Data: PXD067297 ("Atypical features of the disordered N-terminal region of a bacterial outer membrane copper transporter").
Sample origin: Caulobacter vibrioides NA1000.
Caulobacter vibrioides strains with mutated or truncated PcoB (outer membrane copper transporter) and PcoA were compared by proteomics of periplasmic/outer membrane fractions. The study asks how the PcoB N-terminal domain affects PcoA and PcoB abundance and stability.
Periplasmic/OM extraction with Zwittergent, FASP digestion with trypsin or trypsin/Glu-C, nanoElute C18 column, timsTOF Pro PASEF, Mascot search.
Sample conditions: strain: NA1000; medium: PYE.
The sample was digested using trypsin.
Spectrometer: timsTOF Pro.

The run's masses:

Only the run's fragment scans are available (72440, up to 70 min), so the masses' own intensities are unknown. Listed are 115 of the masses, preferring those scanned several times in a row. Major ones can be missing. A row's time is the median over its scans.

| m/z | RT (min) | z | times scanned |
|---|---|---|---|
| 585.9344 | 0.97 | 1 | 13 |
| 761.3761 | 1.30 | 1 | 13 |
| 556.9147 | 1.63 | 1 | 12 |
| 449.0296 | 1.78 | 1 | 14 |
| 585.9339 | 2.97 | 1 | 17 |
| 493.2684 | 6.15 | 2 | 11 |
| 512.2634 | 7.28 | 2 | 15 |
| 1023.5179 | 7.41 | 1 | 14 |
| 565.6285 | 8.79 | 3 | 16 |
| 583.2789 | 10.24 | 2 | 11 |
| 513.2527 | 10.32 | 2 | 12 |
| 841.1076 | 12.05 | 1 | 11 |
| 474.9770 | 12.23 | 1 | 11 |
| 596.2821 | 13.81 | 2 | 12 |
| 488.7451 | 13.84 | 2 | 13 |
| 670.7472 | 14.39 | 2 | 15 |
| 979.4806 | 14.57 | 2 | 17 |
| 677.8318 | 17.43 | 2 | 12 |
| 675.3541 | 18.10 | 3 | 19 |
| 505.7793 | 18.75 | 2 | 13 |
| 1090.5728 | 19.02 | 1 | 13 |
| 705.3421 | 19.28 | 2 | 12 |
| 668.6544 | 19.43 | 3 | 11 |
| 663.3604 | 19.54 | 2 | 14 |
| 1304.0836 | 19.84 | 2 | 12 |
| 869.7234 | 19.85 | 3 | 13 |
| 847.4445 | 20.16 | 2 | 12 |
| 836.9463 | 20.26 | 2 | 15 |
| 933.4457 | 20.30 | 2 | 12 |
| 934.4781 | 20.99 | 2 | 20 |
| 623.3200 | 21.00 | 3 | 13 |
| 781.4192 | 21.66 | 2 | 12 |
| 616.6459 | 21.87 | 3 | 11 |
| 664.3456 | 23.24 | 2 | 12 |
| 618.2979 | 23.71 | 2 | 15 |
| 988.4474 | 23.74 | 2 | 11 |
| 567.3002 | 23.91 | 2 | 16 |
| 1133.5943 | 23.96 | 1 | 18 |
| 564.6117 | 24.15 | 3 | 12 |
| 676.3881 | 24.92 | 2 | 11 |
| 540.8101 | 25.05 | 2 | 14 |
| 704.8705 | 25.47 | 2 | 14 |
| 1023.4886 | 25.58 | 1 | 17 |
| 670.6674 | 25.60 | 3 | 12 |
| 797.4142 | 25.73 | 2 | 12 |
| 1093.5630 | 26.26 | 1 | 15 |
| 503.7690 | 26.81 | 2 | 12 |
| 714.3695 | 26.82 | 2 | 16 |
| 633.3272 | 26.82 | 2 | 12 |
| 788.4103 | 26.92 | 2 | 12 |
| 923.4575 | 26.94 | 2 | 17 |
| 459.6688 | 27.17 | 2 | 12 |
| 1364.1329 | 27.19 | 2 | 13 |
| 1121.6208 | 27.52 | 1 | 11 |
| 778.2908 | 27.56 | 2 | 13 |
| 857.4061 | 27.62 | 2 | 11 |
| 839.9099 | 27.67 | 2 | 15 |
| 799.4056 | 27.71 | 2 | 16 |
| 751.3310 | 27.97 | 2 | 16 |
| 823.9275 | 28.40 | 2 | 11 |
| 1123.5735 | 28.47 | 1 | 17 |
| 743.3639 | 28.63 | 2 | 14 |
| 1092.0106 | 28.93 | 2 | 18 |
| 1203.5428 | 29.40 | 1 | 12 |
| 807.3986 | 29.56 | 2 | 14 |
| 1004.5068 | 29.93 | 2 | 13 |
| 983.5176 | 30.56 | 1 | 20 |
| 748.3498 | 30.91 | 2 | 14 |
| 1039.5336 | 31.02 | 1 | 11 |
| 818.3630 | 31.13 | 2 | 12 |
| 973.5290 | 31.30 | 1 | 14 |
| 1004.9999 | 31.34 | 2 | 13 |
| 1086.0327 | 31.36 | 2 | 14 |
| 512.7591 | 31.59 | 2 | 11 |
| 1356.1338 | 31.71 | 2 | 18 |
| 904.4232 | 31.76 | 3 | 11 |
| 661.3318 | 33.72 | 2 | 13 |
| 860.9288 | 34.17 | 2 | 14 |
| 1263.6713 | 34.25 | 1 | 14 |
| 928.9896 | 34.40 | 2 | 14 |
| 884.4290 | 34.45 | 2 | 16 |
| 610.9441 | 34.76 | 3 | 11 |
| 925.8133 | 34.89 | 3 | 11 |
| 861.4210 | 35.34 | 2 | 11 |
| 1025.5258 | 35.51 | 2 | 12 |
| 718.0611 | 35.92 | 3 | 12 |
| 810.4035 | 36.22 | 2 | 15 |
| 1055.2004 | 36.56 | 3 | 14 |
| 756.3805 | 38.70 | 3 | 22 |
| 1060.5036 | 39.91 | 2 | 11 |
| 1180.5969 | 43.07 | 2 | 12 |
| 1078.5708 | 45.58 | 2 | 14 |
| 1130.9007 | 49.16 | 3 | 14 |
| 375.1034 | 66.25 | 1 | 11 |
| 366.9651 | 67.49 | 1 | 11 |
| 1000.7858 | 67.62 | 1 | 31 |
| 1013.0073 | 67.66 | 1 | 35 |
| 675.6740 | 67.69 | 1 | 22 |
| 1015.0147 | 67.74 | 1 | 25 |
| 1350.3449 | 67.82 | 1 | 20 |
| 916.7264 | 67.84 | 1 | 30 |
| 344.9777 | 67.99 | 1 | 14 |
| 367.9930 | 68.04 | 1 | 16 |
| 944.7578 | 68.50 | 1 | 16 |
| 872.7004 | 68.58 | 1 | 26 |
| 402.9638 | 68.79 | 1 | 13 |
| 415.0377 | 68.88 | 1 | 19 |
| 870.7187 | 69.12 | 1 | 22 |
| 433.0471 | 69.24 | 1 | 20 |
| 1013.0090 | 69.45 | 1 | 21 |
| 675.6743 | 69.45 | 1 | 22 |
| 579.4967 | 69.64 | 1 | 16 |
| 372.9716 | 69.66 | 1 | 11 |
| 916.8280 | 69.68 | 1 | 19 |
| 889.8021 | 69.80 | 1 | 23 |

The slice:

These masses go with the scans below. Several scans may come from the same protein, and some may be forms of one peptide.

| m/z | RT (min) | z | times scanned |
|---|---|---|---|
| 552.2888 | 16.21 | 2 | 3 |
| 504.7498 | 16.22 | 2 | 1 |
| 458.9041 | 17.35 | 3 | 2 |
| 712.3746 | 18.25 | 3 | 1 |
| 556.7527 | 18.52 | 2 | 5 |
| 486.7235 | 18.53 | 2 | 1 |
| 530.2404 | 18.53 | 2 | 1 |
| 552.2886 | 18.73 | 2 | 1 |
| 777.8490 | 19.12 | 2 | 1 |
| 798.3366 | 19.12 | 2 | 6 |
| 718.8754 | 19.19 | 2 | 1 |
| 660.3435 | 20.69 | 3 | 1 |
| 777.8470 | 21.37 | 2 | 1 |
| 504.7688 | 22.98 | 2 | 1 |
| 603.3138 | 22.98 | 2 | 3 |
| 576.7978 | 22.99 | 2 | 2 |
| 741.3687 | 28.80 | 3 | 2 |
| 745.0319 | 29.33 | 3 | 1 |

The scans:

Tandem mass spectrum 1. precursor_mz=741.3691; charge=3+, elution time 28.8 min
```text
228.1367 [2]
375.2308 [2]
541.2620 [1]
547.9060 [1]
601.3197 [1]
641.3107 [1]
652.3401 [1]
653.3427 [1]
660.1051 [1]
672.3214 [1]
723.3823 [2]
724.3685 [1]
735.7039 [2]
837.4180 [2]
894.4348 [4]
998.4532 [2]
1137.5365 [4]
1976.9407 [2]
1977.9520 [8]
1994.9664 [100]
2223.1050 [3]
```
Peak annotations:
- 1994.9664: y19
- 1977.9520: y19-NH3
- 894.4348: y8
- 1137.5365: y11
- 735.7039: precursor-NH3³⁺
- 1976.9407: y19-H2O
- 375.2308: y3
- 723.3823: y6
- 228.1367: b2
- 837.4180: y7
- 652.3401: y5
Candidate: NIPGIRAEYAGGEGNANYSIR (90%)

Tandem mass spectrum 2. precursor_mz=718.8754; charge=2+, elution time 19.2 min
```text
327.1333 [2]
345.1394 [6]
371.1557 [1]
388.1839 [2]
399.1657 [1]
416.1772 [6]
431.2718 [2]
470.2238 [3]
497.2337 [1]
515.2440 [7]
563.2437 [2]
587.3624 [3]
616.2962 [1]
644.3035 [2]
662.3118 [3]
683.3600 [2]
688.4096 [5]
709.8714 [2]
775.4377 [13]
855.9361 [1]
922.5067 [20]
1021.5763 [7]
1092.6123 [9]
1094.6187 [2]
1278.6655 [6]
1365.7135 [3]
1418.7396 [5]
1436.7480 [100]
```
Peak annotations:
- 1436.7480: precursor
- 922.5067: y9
- 775.4377: y8
- 1092.6123: y11
- 515.2440: b6
- 1021.5763: y10
- 1278.6655: y13
- 345.1394: b4
- 416.1772: b5
- 688.4096: y7
- 662.3118: b7
- 1365.7135: y14
- 587.3624: y6
- 327.1333: b4-H2O
- 431.2718: y4
- 709.8714: precursor-H2O²⁺
- 644.3035: b7-H2O
- 683.3600: y14²⁺
- 388.1839: a5
- 497.2337: b6-H2O
Candidate: ASGEAVFSTGVAKGR (99%)

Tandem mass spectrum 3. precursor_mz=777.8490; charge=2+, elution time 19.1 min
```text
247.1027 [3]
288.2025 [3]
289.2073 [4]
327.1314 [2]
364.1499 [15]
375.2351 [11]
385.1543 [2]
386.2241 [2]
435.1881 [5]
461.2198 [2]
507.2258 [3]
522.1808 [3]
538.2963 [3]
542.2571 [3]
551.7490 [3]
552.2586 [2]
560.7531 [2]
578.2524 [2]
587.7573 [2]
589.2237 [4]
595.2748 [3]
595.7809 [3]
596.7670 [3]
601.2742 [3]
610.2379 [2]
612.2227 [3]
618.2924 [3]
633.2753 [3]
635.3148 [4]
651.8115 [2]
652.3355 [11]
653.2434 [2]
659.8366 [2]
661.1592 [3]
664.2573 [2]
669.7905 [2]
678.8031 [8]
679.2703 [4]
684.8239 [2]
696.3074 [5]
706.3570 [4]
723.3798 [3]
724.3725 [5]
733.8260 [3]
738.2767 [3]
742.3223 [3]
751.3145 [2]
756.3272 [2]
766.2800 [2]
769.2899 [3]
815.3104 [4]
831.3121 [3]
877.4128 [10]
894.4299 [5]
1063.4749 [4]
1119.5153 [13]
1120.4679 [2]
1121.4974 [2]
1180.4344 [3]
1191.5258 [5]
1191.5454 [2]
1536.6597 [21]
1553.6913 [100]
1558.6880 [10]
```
Against scan 1, the neutral mass is about 667.40 Da lighter. Shared peaks include scan 1's y3, y5 and y6.
Peak annotations:
- 364.1499: b3
- 375.2351: y3
- 652.3355: y5
- 877.4128: y8
- 435.1881: b4
- 1063.4749: y10
- 706.3570: y6-NH3
- 635.3148: y5-NH3
- 723.3798: y6
- 538.2963: y4
- 288.2025: y2
- 1180.4344: b12
- 551.7490: y11-H2O²⁺
- 742.3223: y14²⁺
- 1191.5454: y12
- 587.7573: y12-NH3²⁺
- 560.7531: y11²⁺
Candidate: AEYAGGEGN(-nh3)ANYSIR (60%); or AEYAGGEGNAN(-nh3)YSIR (5%)
Positional isomers that this scan does not fully resolve.

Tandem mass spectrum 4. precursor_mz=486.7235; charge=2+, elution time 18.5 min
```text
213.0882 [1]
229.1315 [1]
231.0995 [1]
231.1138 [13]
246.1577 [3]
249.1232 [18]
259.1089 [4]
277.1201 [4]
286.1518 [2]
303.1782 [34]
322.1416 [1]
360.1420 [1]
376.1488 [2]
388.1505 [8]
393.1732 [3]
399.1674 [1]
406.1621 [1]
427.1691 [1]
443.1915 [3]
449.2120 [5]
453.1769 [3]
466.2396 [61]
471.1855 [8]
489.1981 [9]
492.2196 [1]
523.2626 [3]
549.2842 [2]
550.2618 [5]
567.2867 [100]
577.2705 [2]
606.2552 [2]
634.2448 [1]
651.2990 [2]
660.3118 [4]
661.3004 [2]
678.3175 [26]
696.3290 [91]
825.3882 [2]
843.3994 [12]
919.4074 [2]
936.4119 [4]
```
Peak annotations:
- 567.2867: y5
- 696.3290: y6
- 466.2396: y4
- 303.1782: y3
- 678.3175: y6-H2O
- 249.1232: a2
- 843.3994: y7
- 489.1981: b4-H2O
- 388.1505: b3-H2O
- 449.2120: y4-NH3
- 550.2618: y5-NH3
- 259.1089: b2-H2O
- 277.1201: b2
- 246.1577: y2
- 286.1518: y3-NH3
- 549.2842: y5-H2O
- 825.3882: y7-H2O
- 406.1621: b3
- 229.1315: y2-NH3
- 231.0995: int ET
- 322.1416: int TYG
- 213.0882: int ET-H2O
Candidate: EFETYGAR (99%)

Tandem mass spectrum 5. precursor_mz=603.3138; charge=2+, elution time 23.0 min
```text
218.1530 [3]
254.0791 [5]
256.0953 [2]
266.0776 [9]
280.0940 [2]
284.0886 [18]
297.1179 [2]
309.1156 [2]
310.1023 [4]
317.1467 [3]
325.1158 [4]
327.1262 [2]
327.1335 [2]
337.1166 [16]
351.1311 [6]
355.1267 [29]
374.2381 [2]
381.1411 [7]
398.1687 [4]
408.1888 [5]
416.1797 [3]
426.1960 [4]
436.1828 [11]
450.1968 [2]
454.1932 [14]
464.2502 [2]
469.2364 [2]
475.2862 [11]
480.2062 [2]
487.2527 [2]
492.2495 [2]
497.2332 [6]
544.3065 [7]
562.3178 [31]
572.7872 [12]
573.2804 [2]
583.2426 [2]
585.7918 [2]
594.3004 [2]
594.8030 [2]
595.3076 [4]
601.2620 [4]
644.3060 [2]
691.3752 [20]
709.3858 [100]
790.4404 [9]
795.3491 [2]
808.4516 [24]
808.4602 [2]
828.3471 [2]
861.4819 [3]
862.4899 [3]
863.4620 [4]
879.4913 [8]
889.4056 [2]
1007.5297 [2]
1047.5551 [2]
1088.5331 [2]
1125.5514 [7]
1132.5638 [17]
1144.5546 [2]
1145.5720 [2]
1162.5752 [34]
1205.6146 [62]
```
Peak annotations:
- 709.3858: y7
- 1205.6146: precursor
- 562.3178: y6
- 691.3752: y7-H2O
- 475.2862: y5
- 790.4404: y8-H2O
- 879.4913: y9
- 544.3065: y6-H2O
- 497.2332: b6
- 398.1687: b5
- 861.4819: y9-H2O
- 218.1530: y2
- 594.8030: precursor-NH3²⁺
- 327.1335: b4
- 594.3004: precursor-H2O²⁺
- 374.2381: y4
- 309.1156: b4-H2O
- 1047.5551: y11-H2O
- 889.4056: b10
- 808.4602: y8
- 644.3060: b7
- 469.2364: a6
Candidate: AS(-h2o)GEAVFSTGVAK (50%); or ASGE(-h2o)AVFSTGVAK (40%)
Positional isomers that this scan does not fully resolve.

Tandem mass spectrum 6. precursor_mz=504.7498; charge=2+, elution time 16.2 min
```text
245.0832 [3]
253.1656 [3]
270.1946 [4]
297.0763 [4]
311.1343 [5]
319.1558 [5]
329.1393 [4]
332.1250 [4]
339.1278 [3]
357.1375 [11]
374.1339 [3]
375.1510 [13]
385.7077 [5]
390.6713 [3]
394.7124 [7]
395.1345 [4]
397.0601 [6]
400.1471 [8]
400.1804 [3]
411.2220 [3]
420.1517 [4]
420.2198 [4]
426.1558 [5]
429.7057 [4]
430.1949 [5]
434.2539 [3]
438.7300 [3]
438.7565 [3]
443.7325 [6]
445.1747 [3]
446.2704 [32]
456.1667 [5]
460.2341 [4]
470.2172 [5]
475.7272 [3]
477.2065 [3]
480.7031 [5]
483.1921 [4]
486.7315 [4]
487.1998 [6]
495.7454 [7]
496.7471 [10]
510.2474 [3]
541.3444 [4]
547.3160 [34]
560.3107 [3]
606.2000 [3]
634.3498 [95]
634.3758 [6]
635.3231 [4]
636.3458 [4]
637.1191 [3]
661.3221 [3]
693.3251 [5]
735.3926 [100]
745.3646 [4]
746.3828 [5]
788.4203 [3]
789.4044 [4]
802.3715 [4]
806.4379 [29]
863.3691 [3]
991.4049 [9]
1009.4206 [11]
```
Peak annotations:
- 735.3926: y7
- 634.3498: y6
- 547.3160: y5
- 446.2704: y4
- 806.4379: y8
- 375.1510: b4
- 357.1375: b4-H2O
- 394.7124: y8-H2O²⁺
- 495.7454: precursor-H2O²⁺
- 789.4044: y8-NH3
- 438.7300: y9-NH3²⁺
- 788.4203: y8-H2O
Candidate: DSATSTSALR (99%)

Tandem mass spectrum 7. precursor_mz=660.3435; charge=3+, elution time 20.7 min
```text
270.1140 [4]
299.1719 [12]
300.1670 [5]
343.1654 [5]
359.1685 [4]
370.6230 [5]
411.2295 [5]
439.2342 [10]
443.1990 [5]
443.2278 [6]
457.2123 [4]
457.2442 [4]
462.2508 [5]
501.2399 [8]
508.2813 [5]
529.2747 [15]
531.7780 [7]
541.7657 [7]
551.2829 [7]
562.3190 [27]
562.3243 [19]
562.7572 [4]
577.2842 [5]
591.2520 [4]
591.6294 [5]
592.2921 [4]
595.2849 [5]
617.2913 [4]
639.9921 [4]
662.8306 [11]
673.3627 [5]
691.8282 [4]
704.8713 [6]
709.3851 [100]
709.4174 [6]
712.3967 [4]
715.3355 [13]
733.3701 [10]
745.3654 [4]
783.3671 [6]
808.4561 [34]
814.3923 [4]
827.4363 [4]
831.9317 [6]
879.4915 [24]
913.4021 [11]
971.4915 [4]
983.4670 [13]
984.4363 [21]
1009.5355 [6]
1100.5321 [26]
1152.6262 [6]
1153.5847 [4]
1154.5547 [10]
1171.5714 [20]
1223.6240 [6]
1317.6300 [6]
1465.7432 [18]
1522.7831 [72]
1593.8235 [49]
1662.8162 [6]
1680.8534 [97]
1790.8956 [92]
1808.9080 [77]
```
Peak annotations:
- 709.3851: y7
- 1680.8534: y18
- 1790.8956: y19-H2O
- 1808.9080: y19
- 1522.7831: y16
- 1593.8235: y17
- 808.4561: y8
- 562.3190: y6
- 1100.5321: b12
- 879.4915: y9
- 1171.5714: b13
- 299.1719: b3
- 439.2342: b5-H2O
- 1154.5547: b13-NH3
- 541.7657: b12-H2O²⁺
- 1662.8162: b18
- 704.8713: y14²⁺
- 831.9317: y18-H2O²⁺
- 1223.6240: y13
- 577.2842: b13-H2O²⁺
- 300.1670: int GGK(cam)
- 827.4363: b9
- 971.4915: b11
- 457.2442: b5
Candidate: AVQSAGGK(cam)ASGEAVFSTGVAK (70%)

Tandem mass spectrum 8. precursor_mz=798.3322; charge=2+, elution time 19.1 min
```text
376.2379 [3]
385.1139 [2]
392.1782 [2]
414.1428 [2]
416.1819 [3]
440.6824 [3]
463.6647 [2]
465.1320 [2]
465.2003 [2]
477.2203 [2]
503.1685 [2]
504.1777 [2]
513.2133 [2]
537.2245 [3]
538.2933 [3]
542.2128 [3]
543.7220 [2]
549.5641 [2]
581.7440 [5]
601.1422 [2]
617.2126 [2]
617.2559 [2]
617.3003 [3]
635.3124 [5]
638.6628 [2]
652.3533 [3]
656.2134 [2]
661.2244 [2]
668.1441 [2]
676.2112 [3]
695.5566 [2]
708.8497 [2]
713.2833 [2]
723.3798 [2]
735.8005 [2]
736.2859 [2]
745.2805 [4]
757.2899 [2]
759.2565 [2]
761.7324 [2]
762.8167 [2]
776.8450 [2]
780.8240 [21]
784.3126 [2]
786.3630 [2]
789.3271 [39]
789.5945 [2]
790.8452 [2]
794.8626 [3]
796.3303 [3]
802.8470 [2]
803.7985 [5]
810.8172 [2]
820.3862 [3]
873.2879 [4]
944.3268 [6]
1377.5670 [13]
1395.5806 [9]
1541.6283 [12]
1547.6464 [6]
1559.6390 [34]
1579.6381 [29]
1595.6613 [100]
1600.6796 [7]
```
Peak annotations:
- 1595.6613: precursor
- 789.3271: precursor-H2O²⁺
- 944.3268: b10
- 635.3124: y5-NH3
- 873.2879: b9
- 820.3862: y7-NH3
- 538.2933: y4
- 652.3533: y5
- 762.8167: y14²⁺
- 759.2565: b8
- 723.3798: y6
Candidate: AEYAGGEGNANYSIR, carrying an aluminium ion in place of three protons (+23.958 Da) at an undetermined site (35%)

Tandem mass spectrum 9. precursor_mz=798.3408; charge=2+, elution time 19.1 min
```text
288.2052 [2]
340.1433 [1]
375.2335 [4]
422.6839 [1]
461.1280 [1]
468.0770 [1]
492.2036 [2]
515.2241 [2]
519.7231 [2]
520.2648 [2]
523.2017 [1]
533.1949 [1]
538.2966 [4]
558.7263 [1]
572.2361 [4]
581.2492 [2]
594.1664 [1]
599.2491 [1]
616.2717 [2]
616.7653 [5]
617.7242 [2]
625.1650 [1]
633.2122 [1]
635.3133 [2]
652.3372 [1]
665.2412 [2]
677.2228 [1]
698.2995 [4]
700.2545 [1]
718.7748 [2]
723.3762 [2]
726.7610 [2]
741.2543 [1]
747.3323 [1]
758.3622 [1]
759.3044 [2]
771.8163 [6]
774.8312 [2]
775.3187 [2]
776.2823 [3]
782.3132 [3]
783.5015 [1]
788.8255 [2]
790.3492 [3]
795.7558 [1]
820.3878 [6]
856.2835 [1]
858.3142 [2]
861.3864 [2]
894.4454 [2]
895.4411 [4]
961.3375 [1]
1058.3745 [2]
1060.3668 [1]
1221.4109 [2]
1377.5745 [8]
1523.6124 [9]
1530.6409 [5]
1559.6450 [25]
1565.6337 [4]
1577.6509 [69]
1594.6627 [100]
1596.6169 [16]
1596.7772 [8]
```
Relative to scan 1, the neutral mass is about 626.42 Da lighter. Recurring here: that scan's y3, y5, y6 and y8.
Peak annotations:
- 1377.5745: y13-H2O
- 820.3878: y7-NH3
- 616.7653: y12²⁺
- 572.2361: y11-H2O²⁺
- 375.2335: y3
- 698.2995: y13²⁺
- 538.2966: y4
- 723.3762: y6
- 288.2052: y2
- 581.2492: y11²⁺
- 894.4454: y8
- 515.2241: y9-H2O²⁺
- 492.2036: b5
- 1058.3745: b11
- 635.3133: y5-NH3
- 856.2835: b9-NH3
- 741.2543: b8-H2O
- 652.3372: y5
Candidate: AEYAGGEGNANYSIR, carrying an aluminium ion in place of three protons (+23.958 Da) at an undetermined site (90%)

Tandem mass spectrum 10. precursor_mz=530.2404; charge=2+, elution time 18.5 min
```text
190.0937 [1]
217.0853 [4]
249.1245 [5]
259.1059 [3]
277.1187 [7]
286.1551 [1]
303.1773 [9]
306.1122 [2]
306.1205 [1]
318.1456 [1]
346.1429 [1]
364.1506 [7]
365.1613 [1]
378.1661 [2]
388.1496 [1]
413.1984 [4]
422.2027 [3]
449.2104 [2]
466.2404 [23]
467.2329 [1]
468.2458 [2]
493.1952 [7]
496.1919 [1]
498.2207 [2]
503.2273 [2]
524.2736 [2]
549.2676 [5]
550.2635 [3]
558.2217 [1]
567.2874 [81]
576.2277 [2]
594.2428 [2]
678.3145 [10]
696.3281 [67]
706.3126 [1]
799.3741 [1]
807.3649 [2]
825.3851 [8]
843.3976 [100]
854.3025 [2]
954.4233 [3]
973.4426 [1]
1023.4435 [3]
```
Compared with scan 4, this peptide measures about 87.03 Da heavier. Shared peaks include that scan's y3, y4, y5, y6 and y7. Moved by the same mass: that scan's b2 to 364.1506 (b3 here), b3 to 493.1952 (b4 here).
Peak annotations:
- 843.3976: y7
- 567.2874: y5
- 696.3281: y6
- 466.2404: y4
- 678.3145: y6-H2O
- 303.1773: y3
- 825.3851: y7-H2O
- 364.1506: b3
- 493.1952: b4
- 277.1187: int EF
- 249.1245: int EF-CO
- 413.1984: y7-H2O²⁺
- 954.4233: y8-H2O
- 550.2635: y5-NH3
- 259.1059: int EF-H2O
- 422.2027: y7²⁺
- 594.2428: b5
- 449.2104: y4-NH3
- 576.2277: b5-H2O
- 378.1661: int FET
- 346.1429: b3-H2O
Candidate: SEFETYGAR (99%)

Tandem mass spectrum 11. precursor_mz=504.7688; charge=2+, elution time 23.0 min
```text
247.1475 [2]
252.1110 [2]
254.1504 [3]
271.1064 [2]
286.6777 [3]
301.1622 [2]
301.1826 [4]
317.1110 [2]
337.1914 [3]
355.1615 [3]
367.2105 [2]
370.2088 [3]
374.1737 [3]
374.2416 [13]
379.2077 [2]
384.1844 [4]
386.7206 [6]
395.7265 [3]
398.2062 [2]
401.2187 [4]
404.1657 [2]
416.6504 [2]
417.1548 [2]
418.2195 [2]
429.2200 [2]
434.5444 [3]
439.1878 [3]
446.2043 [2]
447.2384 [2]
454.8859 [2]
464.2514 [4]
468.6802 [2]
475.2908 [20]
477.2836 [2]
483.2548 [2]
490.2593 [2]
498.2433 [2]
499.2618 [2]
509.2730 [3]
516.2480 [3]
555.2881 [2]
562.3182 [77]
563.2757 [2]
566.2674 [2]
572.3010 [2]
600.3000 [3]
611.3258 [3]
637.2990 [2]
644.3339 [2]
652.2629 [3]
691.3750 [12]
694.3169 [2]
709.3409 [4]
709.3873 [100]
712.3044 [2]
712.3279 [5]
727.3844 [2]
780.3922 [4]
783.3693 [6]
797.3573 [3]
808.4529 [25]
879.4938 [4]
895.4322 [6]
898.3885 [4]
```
Peak annotations:
- 709.3873: y7
- 562.3182: y6
- 808.4529: y8
- 475.2908: y5
- 374.2416: y4
- 691.3750: y7-H2O
- 879.4938: y9
- 516.2480: b5-H2O
- 395.7265: y8-H2O²⁺
- 429.2200: b4-H2O
Candidate: EAVFSTGVAK (99%)

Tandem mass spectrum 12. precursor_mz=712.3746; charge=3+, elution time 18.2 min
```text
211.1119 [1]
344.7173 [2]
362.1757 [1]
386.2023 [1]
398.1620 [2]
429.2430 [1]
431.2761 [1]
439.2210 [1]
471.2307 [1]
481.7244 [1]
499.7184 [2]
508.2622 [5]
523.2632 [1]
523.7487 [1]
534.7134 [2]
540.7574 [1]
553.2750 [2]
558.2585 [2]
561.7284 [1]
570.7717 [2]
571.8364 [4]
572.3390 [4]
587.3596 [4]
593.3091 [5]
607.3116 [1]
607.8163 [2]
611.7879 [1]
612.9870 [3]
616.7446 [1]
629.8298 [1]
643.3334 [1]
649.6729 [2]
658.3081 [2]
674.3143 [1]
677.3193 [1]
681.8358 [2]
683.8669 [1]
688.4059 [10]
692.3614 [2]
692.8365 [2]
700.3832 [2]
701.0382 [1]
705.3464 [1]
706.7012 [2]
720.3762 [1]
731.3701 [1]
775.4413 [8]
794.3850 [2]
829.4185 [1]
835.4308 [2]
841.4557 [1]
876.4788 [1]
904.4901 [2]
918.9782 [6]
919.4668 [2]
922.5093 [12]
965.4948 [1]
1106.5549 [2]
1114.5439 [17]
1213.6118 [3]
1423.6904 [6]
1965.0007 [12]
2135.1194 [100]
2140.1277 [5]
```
Relative to scan 2, the neutral mass is about 698.37 Da heavier. Recurring here: that scan's y4, y6, y7, y8 and y9. Shifted by that mass: scan 2's b5 to 1114.5439 (b13 here), b6 to 1213.6118 (b14 here).
Peak annotations:
- 2135.1194: precursor
- 1114.5439: b13
- 922.5093: y9
- 1965.0007: y21
- 688.4059: y7
- 775.4413: y8
- 918.9782: y20²⁺
- 587.3596: y6
- 1213.6118: b14
- 612.9870: y20³⁺
- 607.8163: b14²⁺ M+1
- 706.7012: precursor-NH3³⁺
- 904.4901: y9-H2O
- 794.3850: b18-H2O²⁺
- 553.2750: b7-H2O
- 607.3116: b14²⁺
- 386.2023: b4
- 431.2761: y4
Candidate: AVQSAGGKASGEAVFSTGVAKGR (90%)

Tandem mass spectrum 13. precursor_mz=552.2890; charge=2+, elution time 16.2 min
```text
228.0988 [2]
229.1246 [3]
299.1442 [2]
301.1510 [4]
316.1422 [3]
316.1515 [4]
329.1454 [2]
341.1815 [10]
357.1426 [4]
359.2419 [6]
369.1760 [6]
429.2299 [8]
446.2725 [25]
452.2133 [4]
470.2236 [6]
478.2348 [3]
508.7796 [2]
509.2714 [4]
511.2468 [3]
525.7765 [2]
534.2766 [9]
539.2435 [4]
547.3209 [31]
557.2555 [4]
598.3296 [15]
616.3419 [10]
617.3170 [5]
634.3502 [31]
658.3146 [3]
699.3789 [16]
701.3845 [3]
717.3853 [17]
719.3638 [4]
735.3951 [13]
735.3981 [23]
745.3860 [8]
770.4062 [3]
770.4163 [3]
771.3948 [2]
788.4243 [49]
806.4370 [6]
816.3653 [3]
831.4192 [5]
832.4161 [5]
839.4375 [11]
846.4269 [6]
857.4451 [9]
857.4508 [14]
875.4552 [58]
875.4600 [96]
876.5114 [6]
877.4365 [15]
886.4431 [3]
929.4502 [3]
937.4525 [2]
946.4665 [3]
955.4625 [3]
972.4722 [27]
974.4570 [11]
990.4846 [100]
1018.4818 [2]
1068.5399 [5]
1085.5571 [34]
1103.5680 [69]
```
Compared with scan 6, this peptide measures about 95.08 Da heavier. The peaks in common include that scan's y4, y5 and y6. Moved by the same mass: that scan's b4 to 470.2236 (b5 here).
Peak annotations:
- 990.4846: y10
- 875.4600: y9
- 1103.5680: precursor
- 788.4243: y8
- 547.3209: y5
- 634.3502: y6
- 972.4722: y10-H2O
- 446.2725: y4
- 717.3853: y7
- 699.3789: y7-H2O
- 616.3419: y6-H2O
- 857.4451: y9-H2O
- 429.2299: y9-H2O²⁺
- 359.2419: y3
- 470.2236: b5
- 369.1760: b4-H2O
- 617.3170: y6-NH3
- 316.1515: b3
- 557.2555: b6
- 452.2133: b5-H2O
- 539.2435: b6-H2O
- 357.1426: int DSAT(-h2o)
- 816.3653: b9
- 770.4163: y8-H2O
- 658.3146: b7
- 929.4502: b10
- 771.3948: y8-NH3
- 329.1454: int SAT(-h2o)S
Candidate: LDSAT(-h2o)STSALR (85%)

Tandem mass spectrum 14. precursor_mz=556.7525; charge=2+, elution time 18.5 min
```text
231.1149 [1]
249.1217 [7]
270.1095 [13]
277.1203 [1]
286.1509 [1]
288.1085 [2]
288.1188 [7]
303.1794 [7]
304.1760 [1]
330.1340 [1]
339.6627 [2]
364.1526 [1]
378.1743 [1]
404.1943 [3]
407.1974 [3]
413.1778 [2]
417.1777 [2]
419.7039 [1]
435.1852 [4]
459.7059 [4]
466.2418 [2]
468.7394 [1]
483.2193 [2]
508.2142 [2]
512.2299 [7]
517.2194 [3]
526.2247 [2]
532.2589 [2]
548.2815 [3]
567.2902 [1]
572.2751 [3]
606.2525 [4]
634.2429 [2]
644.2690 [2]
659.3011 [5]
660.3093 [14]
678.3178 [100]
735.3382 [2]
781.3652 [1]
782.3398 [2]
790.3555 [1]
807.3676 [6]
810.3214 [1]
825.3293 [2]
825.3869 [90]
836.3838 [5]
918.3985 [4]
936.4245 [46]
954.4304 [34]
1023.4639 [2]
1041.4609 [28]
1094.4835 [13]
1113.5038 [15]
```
Compared with scan 10, this peptide measures about 53.02 Da heavier. Recurring here: scan 10's y3, y4 and y5.
Peak annotations:
- 678.3178: y6
- 825.3869: y7
- 936.4245: y8-H2O
- 954.4304: y8
- 1041.4609: y9
- 660.3093: y6-H2O
- 270.1095: b3-H2O
- 303.1794: y3
- 512.2299: y9-H2O²⁺
- 288.1188: b3
- 807.3676: y7-H2O
- 435.1852: b4
- 404.1943: y7-H2O²⁺
- 417.1777: b4-H2O
- 466.2418: y4
- 339.6627: y6²⁺
- 286.1509: y3-NH3
- 567.2902: y5
- 810.3214: b7
Candidate: ASEFE(-h2o)TYGAR (55%); or ASEFET(-h2o)YGAR (35%)
Positional isomers that this scan does not fully resolve.

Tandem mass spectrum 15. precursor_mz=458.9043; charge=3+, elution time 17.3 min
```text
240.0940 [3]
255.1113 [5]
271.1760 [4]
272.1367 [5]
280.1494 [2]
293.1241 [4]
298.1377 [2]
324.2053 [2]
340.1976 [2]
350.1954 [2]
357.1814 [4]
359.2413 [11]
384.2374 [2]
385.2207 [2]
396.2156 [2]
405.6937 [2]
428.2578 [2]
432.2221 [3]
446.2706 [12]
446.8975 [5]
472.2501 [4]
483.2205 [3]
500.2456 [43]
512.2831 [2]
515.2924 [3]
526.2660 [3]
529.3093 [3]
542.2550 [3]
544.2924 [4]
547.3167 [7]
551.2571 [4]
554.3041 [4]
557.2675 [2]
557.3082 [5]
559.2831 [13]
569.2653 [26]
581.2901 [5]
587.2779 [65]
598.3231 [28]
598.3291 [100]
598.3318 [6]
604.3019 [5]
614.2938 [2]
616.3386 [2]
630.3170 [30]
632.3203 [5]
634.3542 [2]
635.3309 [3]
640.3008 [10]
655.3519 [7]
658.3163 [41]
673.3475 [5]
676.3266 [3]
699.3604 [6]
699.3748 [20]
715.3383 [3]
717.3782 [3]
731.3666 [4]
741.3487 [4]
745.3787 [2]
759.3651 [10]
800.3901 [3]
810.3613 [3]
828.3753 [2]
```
Peak annotations:
- 587.2779: b5
- 500.2456: b4
- 658.3163: b6
- 630.3170: a6
- 569.2653: b5-H2O
- 699.3748: y7-H2O
- 559.2831: a5
- 446.2706: y4
- 359.2413: y3
- 640.3008: b6-H2O
- 759.3651: b7
- 547.3167: y5
- 598.3318: y6-H2O
- 272.1367: b2
- 255.1113: b2-NH3
- 731.3666: a7
- 741.3487: b7-H2O
- 472.2501: a4
- 271.1760: y2-NH3
- 800.3901: a8
- 810.3613: b8-H2O
- 529.3093: y5-H2O
- 717.3782: y7
- 483.2205: b4-NH3
- 385.2207: b3
- 828.3753: b8
- 350.1954: y7-H2O²⁺
- 405.6937: b8-H2O²⁺
- 428.2578: y4-H2O
- 616.3386: y6
Candidate: DRLDSATS(-h2o)TSALR (50%); or DRLDSAT(-h2o)STSALR (30%); or DRLDSATST(-h2o)SALR (10%)
Positional isomers that this scan does not fully resolve.

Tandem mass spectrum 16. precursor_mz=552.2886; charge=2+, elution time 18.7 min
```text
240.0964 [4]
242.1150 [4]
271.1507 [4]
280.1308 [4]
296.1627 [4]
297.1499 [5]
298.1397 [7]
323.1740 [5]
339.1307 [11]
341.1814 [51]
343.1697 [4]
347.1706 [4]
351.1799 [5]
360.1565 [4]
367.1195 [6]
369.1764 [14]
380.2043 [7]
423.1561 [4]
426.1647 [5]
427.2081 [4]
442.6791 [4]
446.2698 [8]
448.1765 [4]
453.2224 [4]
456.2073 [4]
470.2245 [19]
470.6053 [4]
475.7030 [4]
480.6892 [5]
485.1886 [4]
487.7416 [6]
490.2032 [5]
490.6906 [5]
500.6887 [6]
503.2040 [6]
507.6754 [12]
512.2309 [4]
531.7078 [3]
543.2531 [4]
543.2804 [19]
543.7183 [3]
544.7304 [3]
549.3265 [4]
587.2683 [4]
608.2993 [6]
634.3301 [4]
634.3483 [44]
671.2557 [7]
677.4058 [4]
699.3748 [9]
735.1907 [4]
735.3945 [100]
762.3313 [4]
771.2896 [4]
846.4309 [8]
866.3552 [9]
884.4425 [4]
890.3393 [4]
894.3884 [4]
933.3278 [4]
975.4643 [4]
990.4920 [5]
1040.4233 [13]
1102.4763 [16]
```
The same precursor as scan 13, but 3 min later. A modification may sit on another residue here, which would move the fragments between the two sites. Shared peaks include that scan's b5, y4, y6 and y10.
Peak annotations:
- 735.3945: y7
- 341.1814: a4
- 634.3483: y6
- 470.2245: b5
- 543.2804: precursor-H2O²⁺
- 369.1764: b4
- 446.2698: y4
- 298.1397: b3
- 990.4920: y10
- 280.1308: b3-H2O
Candidate: LD(-h2o)SATSTSALR (50%); or LDS(-h2o)ATSTSALR (40%)
Positional isomers that this scan does not fully resolve.

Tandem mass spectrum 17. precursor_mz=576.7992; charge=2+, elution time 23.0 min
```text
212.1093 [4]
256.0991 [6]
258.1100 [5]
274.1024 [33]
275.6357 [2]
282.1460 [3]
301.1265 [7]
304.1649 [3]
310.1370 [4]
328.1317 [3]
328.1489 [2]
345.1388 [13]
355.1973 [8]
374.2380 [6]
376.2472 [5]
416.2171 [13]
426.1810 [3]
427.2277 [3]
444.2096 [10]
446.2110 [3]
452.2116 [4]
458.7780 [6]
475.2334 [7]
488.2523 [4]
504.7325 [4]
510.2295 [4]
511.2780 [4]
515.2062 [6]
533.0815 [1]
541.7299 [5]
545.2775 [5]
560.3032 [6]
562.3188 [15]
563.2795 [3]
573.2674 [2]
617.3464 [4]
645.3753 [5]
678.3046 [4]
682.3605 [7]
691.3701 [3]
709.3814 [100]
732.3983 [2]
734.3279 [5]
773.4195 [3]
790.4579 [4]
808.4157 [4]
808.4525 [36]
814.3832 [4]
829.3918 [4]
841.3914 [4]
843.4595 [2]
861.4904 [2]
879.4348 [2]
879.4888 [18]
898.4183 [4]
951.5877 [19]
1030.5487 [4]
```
Compared with scan 11, this peptide measures about 144.06 Da heavier. Recurring here: scan 11's y4, y6, y7, y8 and y9.
Peak annotations:
- 709.3814: y7
- 808.4525: y8
- 274.1024: b3
- 879.4888: y9
- 562.3188: y6
- 345.1388: b4
- 444.2096: b5
- 355.1973: y7²⁺
- 374.2380: y4
- 678.3046: b7
- 691.3701: y7-H2O
- 573.2674: b6-H2O
Candidate: SGEAVFSTGVAK (99%)

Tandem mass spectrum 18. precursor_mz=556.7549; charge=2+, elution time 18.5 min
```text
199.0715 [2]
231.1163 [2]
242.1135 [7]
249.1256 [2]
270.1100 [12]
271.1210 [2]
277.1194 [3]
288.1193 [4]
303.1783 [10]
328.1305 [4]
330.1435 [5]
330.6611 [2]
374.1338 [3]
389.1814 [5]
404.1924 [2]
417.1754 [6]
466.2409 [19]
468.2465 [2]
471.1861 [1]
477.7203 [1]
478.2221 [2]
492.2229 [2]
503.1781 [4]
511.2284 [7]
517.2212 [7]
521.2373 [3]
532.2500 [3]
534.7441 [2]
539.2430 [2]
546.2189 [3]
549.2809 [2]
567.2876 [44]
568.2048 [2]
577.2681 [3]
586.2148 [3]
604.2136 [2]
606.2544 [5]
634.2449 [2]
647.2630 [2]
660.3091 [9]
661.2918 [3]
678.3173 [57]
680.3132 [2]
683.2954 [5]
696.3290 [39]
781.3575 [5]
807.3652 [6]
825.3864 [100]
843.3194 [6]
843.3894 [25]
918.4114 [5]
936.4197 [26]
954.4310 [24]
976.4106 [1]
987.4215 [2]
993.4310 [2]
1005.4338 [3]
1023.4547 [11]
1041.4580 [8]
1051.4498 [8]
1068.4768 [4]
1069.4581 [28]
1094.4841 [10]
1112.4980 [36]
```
Relative to scan 10, this peptide measures about 53.03 Da heavier. Recurring here: scan 10's y3, y4 and y5. Shifted by that mass: that scan's b4 to 546.2189 (b5 here), b5 to 647.2630 (b6 here).
Peak annotations:
- 825.3864: y7
- 678.3173: y6
- 567.2876: y5
- 1112.4980: precursor
- 936.4197: y8-H2O
- 954.4310: y8
- 466.2409: y4
- 270.1100: b3-H2O
- 1023.4547: y9-H2O
- 303.1783: y3
- 660.3091: y6-H2O
- 1041.4580: y9
- 417.1754: b4-H2O
- 807.3652: y7-H2O
- 288.1193: b3
- 546.2189: b5
- 661.2918: y6-NH3
- 521.2373: y9²⁺
- 277.1194: int EF
- 249.1256: int EF-CO
- 549.2809: y5-H2O
- 404.1924: y7-H2O²⁺
- 330.6611: y6-H2O²⁺
- 647.2630: b6
- 478.2221: y8²⁺ M+1
- 477.7203: y8²⁺
Candidate: ASEFE(-h2o)TYGAR (85%)

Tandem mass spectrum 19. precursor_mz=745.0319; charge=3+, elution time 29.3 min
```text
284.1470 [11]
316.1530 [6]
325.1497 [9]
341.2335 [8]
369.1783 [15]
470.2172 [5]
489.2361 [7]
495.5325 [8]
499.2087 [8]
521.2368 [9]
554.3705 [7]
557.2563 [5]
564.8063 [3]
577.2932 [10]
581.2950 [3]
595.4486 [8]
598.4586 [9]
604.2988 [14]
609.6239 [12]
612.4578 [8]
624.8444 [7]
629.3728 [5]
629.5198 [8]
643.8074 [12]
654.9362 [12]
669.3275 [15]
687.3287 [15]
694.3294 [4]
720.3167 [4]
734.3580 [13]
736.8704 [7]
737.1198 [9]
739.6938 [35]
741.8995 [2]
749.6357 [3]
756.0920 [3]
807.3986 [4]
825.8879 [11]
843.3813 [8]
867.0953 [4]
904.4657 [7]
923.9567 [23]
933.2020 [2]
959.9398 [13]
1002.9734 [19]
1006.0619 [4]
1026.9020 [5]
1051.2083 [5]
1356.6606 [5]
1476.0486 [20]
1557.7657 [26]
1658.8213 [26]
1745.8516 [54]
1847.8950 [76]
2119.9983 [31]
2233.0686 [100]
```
Peak annotations:
- 2233.0686: precursor
- 1745.8516: y16
- 2119.9983: y20
- 1658.8213: y15
- 1557.7657: y14
- 923.9567: y17²⁺
- 1002.9734: y19²⁺
- 369.1783: b4-H2O
- 687.3287: b14-NH3²⁺
- 643.8074: y11²⁺
- 284.1470: y5²⁺
- 521.2368: y9-H2O²⁺
- 341.2335: int ALR
- 316.1530: b3
- 470.2172: b5-H2O
- 557.2563: b6-H2O
Candidate: LDSATSTSALRASEFETYGAR (90%)

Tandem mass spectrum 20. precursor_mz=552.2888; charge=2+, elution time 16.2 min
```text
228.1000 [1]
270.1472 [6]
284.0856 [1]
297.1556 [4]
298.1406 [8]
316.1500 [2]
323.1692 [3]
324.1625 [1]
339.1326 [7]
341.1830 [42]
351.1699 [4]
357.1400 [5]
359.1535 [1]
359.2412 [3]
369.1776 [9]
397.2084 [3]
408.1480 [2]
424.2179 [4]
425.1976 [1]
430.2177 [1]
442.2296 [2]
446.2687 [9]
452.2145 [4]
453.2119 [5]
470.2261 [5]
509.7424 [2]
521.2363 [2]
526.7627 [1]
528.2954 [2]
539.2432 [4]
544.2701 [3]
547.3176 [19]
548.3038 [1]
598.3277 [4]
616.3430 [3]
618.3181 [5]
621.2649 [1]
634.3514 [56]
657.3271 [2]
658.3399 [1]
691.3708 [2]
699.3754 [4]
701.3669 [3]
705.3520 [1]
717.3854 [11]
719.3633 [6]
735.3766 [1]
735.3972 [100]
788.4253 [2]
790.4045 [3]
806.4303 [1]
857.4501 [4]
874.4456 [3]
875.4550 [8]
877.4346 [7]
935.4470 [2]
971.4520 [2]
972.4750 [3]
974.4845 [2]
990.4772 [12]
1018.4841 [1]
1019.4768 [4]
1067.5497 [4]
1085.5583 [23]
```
The same precursor as scan 13 and at about the same time. A modification may sit on another residue here, which would move the fragments between the two sites. The peaks in common include scan 13's b5, y3, y4, y5, y6, y9 and y10.
Peak annotations:
- 735.3972: y7
- 634.3514: y6
- 341.1830: a4
- 547.3176: y5
- 990.4772: y10
- 717.3854: y7-H2O
- 369.1776: b4
- 446.2687: y4
- 298.1406: b3
- 875.4550: y9
- 270.1472: a3
- 470.2261: b5
- 357.1400: int DS(-h2o)AT
- 857.4501: y9-H2O
- 539.2432: b6-H2O
- 351.1699: b4-H2O
- 452.2145: b5-H2O
- 616.3430: y6-H2O
- 359.2412: y3
- 972.4750: y10-H2O
- 788.4253: y8-H2O
- 442.2296: a5
- 806.4303: y8
Candidate: LDS(-h2o)ATSTSALR (75%); or LDSAT(-h2o)STSALR (5%)
Positional isomers that this scan does not fully resolve.

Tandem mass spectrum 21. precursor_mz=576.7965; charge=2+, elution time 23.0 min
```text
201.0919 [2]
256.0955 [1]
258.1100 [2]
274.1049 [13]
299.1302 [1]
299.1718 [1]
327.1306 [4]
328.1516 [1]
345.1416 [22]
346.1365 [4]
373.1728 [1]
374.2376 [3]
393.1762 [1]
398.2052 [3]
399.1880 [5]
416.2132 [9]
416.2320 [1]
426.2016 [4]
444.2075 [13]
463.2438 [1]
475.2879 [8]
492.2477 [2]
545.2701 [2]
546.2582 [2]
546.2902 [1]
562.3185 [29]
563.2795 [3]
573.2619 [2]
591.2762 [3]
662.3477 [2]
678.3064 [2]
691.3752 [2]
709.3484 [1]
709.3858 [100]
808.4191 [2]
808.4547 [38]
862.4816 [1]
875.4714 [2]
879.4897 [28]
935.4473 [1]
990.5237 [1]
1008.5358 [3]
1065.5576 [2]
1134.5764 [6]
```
The same precursor as scan 17 and at about the same time. The peaks in common include scan 17's b4, b5, b7, y4, y6, y7, y8 and y9.
Peak annotations:
- 709.3858: y7
- 808.4547: y8
- 562.3185: y6
- 879.4897: y9
- 345.1416: b4
- 444.2075: b5
- 274.1049: b3
- 416.2132: a5
- 475.2879: y5
- 327.1306: b4-H2O
- 426.2016: b5-H2O
- 591.2762: b6
- 374.2376: y4
- 563.2795: a6
- 1008.5358: y10
- 691.3752: y7-H2O
- 678.3064: b7
- 1065.5576: y11
- 258.1100: int GEA
- 573.2619: b6-H2O
- 256.0955: b3-H2O
- 990.5237: y10-H2O
- 935.4473: b10
- 393.1762: int FSTG
Candidate: SGEAVFSTGVAK (99%)

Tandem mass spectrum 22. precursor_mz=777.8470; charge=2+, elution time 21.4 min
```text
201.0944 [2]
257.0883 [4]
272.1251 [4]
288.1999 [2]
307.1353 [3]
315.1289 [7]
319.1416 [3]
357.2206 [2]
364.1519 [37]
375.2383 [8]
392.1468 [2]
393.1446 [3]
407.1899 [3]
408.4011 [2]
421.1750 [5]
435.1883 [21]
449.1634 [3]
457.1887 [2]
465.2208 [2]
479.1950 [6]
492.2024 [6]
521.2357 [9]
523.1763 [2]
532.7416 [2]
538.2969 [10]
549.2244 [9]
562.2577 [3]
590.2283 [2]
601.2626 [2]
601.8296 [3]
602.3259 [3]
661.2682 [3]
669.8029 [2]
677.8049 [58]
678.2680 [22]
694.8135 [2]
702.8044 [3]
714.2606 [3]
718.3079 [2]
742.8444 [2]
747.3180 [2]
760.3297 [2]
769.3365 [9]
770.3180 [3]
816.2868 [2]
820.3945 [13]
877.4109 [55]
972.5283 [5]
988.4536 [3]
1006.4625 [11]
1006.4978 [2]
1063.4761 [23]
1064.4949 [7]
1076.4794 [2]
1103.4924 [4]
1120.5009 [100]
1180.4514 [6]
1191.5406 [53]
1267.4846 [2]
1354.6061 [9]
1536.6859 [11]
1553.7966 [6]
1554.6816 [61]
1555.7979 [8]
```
Peak annotations:
- 1120.5009: y11
- 1554.6816: precursor
- 677.8049: y13²⁺
- 877.4109: y8
- 1191.5406: y12
- 364.1519: b3
- 1063.4761: y10
- 678.2680: b7
- 435.1883: b4
- 820.3945: y7
- 1006.4625: y9
- 538.2969: y4
- 521.2357: a6
- 1354.6061: y13
- 549.2244: b6
- 769.3365: precursor-NH3²⁺
- 375.2383: y3
- 315.1289: int AGGE
- 492.2024: b5
- 1180.4514: b12
- 1103.4924: y11-NH3
- 407.1899: a4
- 988.4536: y9-H2O
- 1267.4846: b13
- 357.2206: y3-H2O
- 288.1999: y2
Candidate: AEYAGGEGN(-nh3)ANYSIR (35%); or AEYAGGEGNAN(-nh3)YSIR (35%)
Positional isomers that this scan does not fully resolve.

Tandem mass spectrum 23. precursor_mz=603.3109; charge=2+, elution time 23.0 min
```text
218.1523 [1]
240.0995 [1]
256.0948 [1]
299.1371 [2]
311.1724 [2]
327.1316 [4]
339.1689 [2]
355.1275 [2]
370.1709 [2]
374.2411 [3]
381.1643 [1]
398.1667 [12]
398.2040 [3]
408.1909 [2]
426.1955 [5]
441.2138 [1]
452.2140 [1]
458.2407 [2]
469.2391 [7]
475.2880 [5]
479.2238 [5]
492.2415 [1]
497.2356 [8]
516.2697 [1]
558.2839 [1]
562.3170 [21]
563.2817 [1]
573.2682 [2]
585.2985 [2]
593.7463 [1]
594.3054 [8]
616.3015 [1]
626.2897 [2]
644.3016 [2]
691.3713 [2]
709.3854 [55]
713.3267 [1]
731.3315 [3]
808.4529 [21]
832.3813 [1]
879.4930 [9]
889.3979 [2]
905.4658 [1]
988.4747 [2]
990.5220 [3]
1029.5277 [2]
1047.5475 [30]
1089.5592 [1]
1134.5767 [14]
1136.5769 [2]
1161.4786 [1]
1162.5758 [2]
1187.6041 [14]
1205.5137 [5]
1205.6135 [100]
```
Relative to scan 17, this peptide measures about 53.02 Da heavier. Recurring here: that scan's y4, y6, y7, y8 and y9. Shifted by that mass: scan 17's b3 to 327.1316 (b4 here), b4 to 398.1667 (b5 here), b5 to 497.2356 (b6 here), b7 to 731.3315 (b8 here).
Peak annotations:
- 1205.6135: precursor
- 709.3854: y7
- 1047.5475: y11
- 808.4529: y8
- 562.3170: y6
- 1134.5767: y12
- 398.1667: b5
- 879.4930: y9
- 594.3054: precursor-H2O²⁺
- 497.2356: b6
- 469.2391: a6
- 475.2880: y5
- 479.2238: b6-H2O
- 327.1316: b4
- 374.2411: y4
- 990.5220: y10
- 731.3315: b8
- 644.3016: b7
- 626.2897: b7-H2O
- 1029.5277: y11-H2O
- 889.3979: b10
- 370.1709: a5
- 691.3713: y7-H2O
- 299.1371: a4
- 988.4747: b11
- 218.1523: y2
- 832.3813: b9
- 713.3267: b8-H2O
- 240.0995: int GE(-h2o)A
- 256.0948: int SGE(-h2o)
Candidate: ASGE(-h2o)AVFSTGVAK (90%)

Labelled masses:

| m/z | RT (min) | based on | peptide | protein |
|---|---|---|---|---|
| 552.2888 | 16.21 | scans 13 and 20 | LDSAT(-h2o)STSALR | TonB-dependent receptor (A0A0H3CB68) |
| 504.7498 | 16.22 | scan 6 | DSATSTSALR | TonB-dependent receptor (A0A0H3CB68) |
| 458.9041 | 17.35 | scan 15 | DRLDSATS(-h2o)TSALR (site uncertain) | TonB-dependent receptor (A0A0H3CB68) |
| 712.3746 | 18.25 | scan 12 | AVQSAGGKASGEAVFSTGVAKGR | TonB-dependent receptor (A0A0H3CB68) |
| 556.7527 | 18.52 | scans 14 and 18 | ASEFE(-h2o)TYGAR | TonB-dependent receptor (A0A0H3CB68) |
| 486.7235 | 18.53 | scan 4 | EFETYGAR | TonB-dependent receptor (A0A0H3CB68) |
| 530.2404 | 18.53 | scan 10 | SEFETYGAR | TonB-dependent receptor (A0A0H3CB68) |
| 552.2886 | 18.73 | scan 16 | LD(-h2o)SATSTSALR (site uncertain) | TonB-dependent receptor (A0A0H3CB68) |
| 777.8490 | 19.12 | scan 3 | AEYAGGEGN(-nh3)ANYSIR (uncertain) | TonB-dependent receptor (A0A0H3CB68), if the peptide is right |
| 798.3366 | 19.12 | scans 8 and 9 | AEYAGGEGNANYSIR + an aluminium ion in place of three protons (+23.958 Da) (site open) | TonB-dependent receptor (A0A0H3CB68) |
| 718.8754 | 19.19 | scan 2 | ASGEAVFSTGVAKGR | TonB-dependent receptor (A0A0H3CB68) |
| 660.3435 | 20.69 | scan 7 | AVQSAGGK(cam)ASGEAVFSTGVAK (uncertain) | TonB-dependent receptor (A0A0H3CB68), if the peptide is right |
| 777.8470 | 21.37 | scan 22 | AEYAGGEGN(-nh3)ANYSIR (only a guess) | TonB-dependent receptor (A0A0H3CB68), if the peptide is right |
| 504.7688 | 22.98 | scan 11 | EAVFSTGVAK | TonB-dependent receptor (A0A0H3CB68) |
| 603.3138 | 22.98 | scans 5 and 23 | ASGE(-h2o)AVFSTGVAK | TonB-dependent receptor (A0A0H3CB68) |
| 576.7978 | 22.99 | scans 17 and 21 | SGEAVFSTGVAK | TonB-dependent receptor (A0A0H3CB68) |
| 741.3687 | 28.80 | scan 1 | NIPGIRAEYAGGEGNANYSIR | TonB-dependent receptor (A0A0H3CB68) |
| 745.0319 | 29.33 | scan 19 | LDSATSTSALRASEFETYGAR | TonB-dependent receptor (A0A0H3CB68) |

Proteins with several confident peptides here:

- Scans 1, 2, 4, 5, 6, 9, 10, 11, 12, 13, 14, 15, 16, 17, 18, 19, 21 and 23: 14 peptides of TonB-dependent receptor (CCNA_03248, A0A0H3CB68). These scans cover residues 35-80 and 88-108 of its 837 residues. Scans 3, 7, 8, 20 and 22 may belong here too.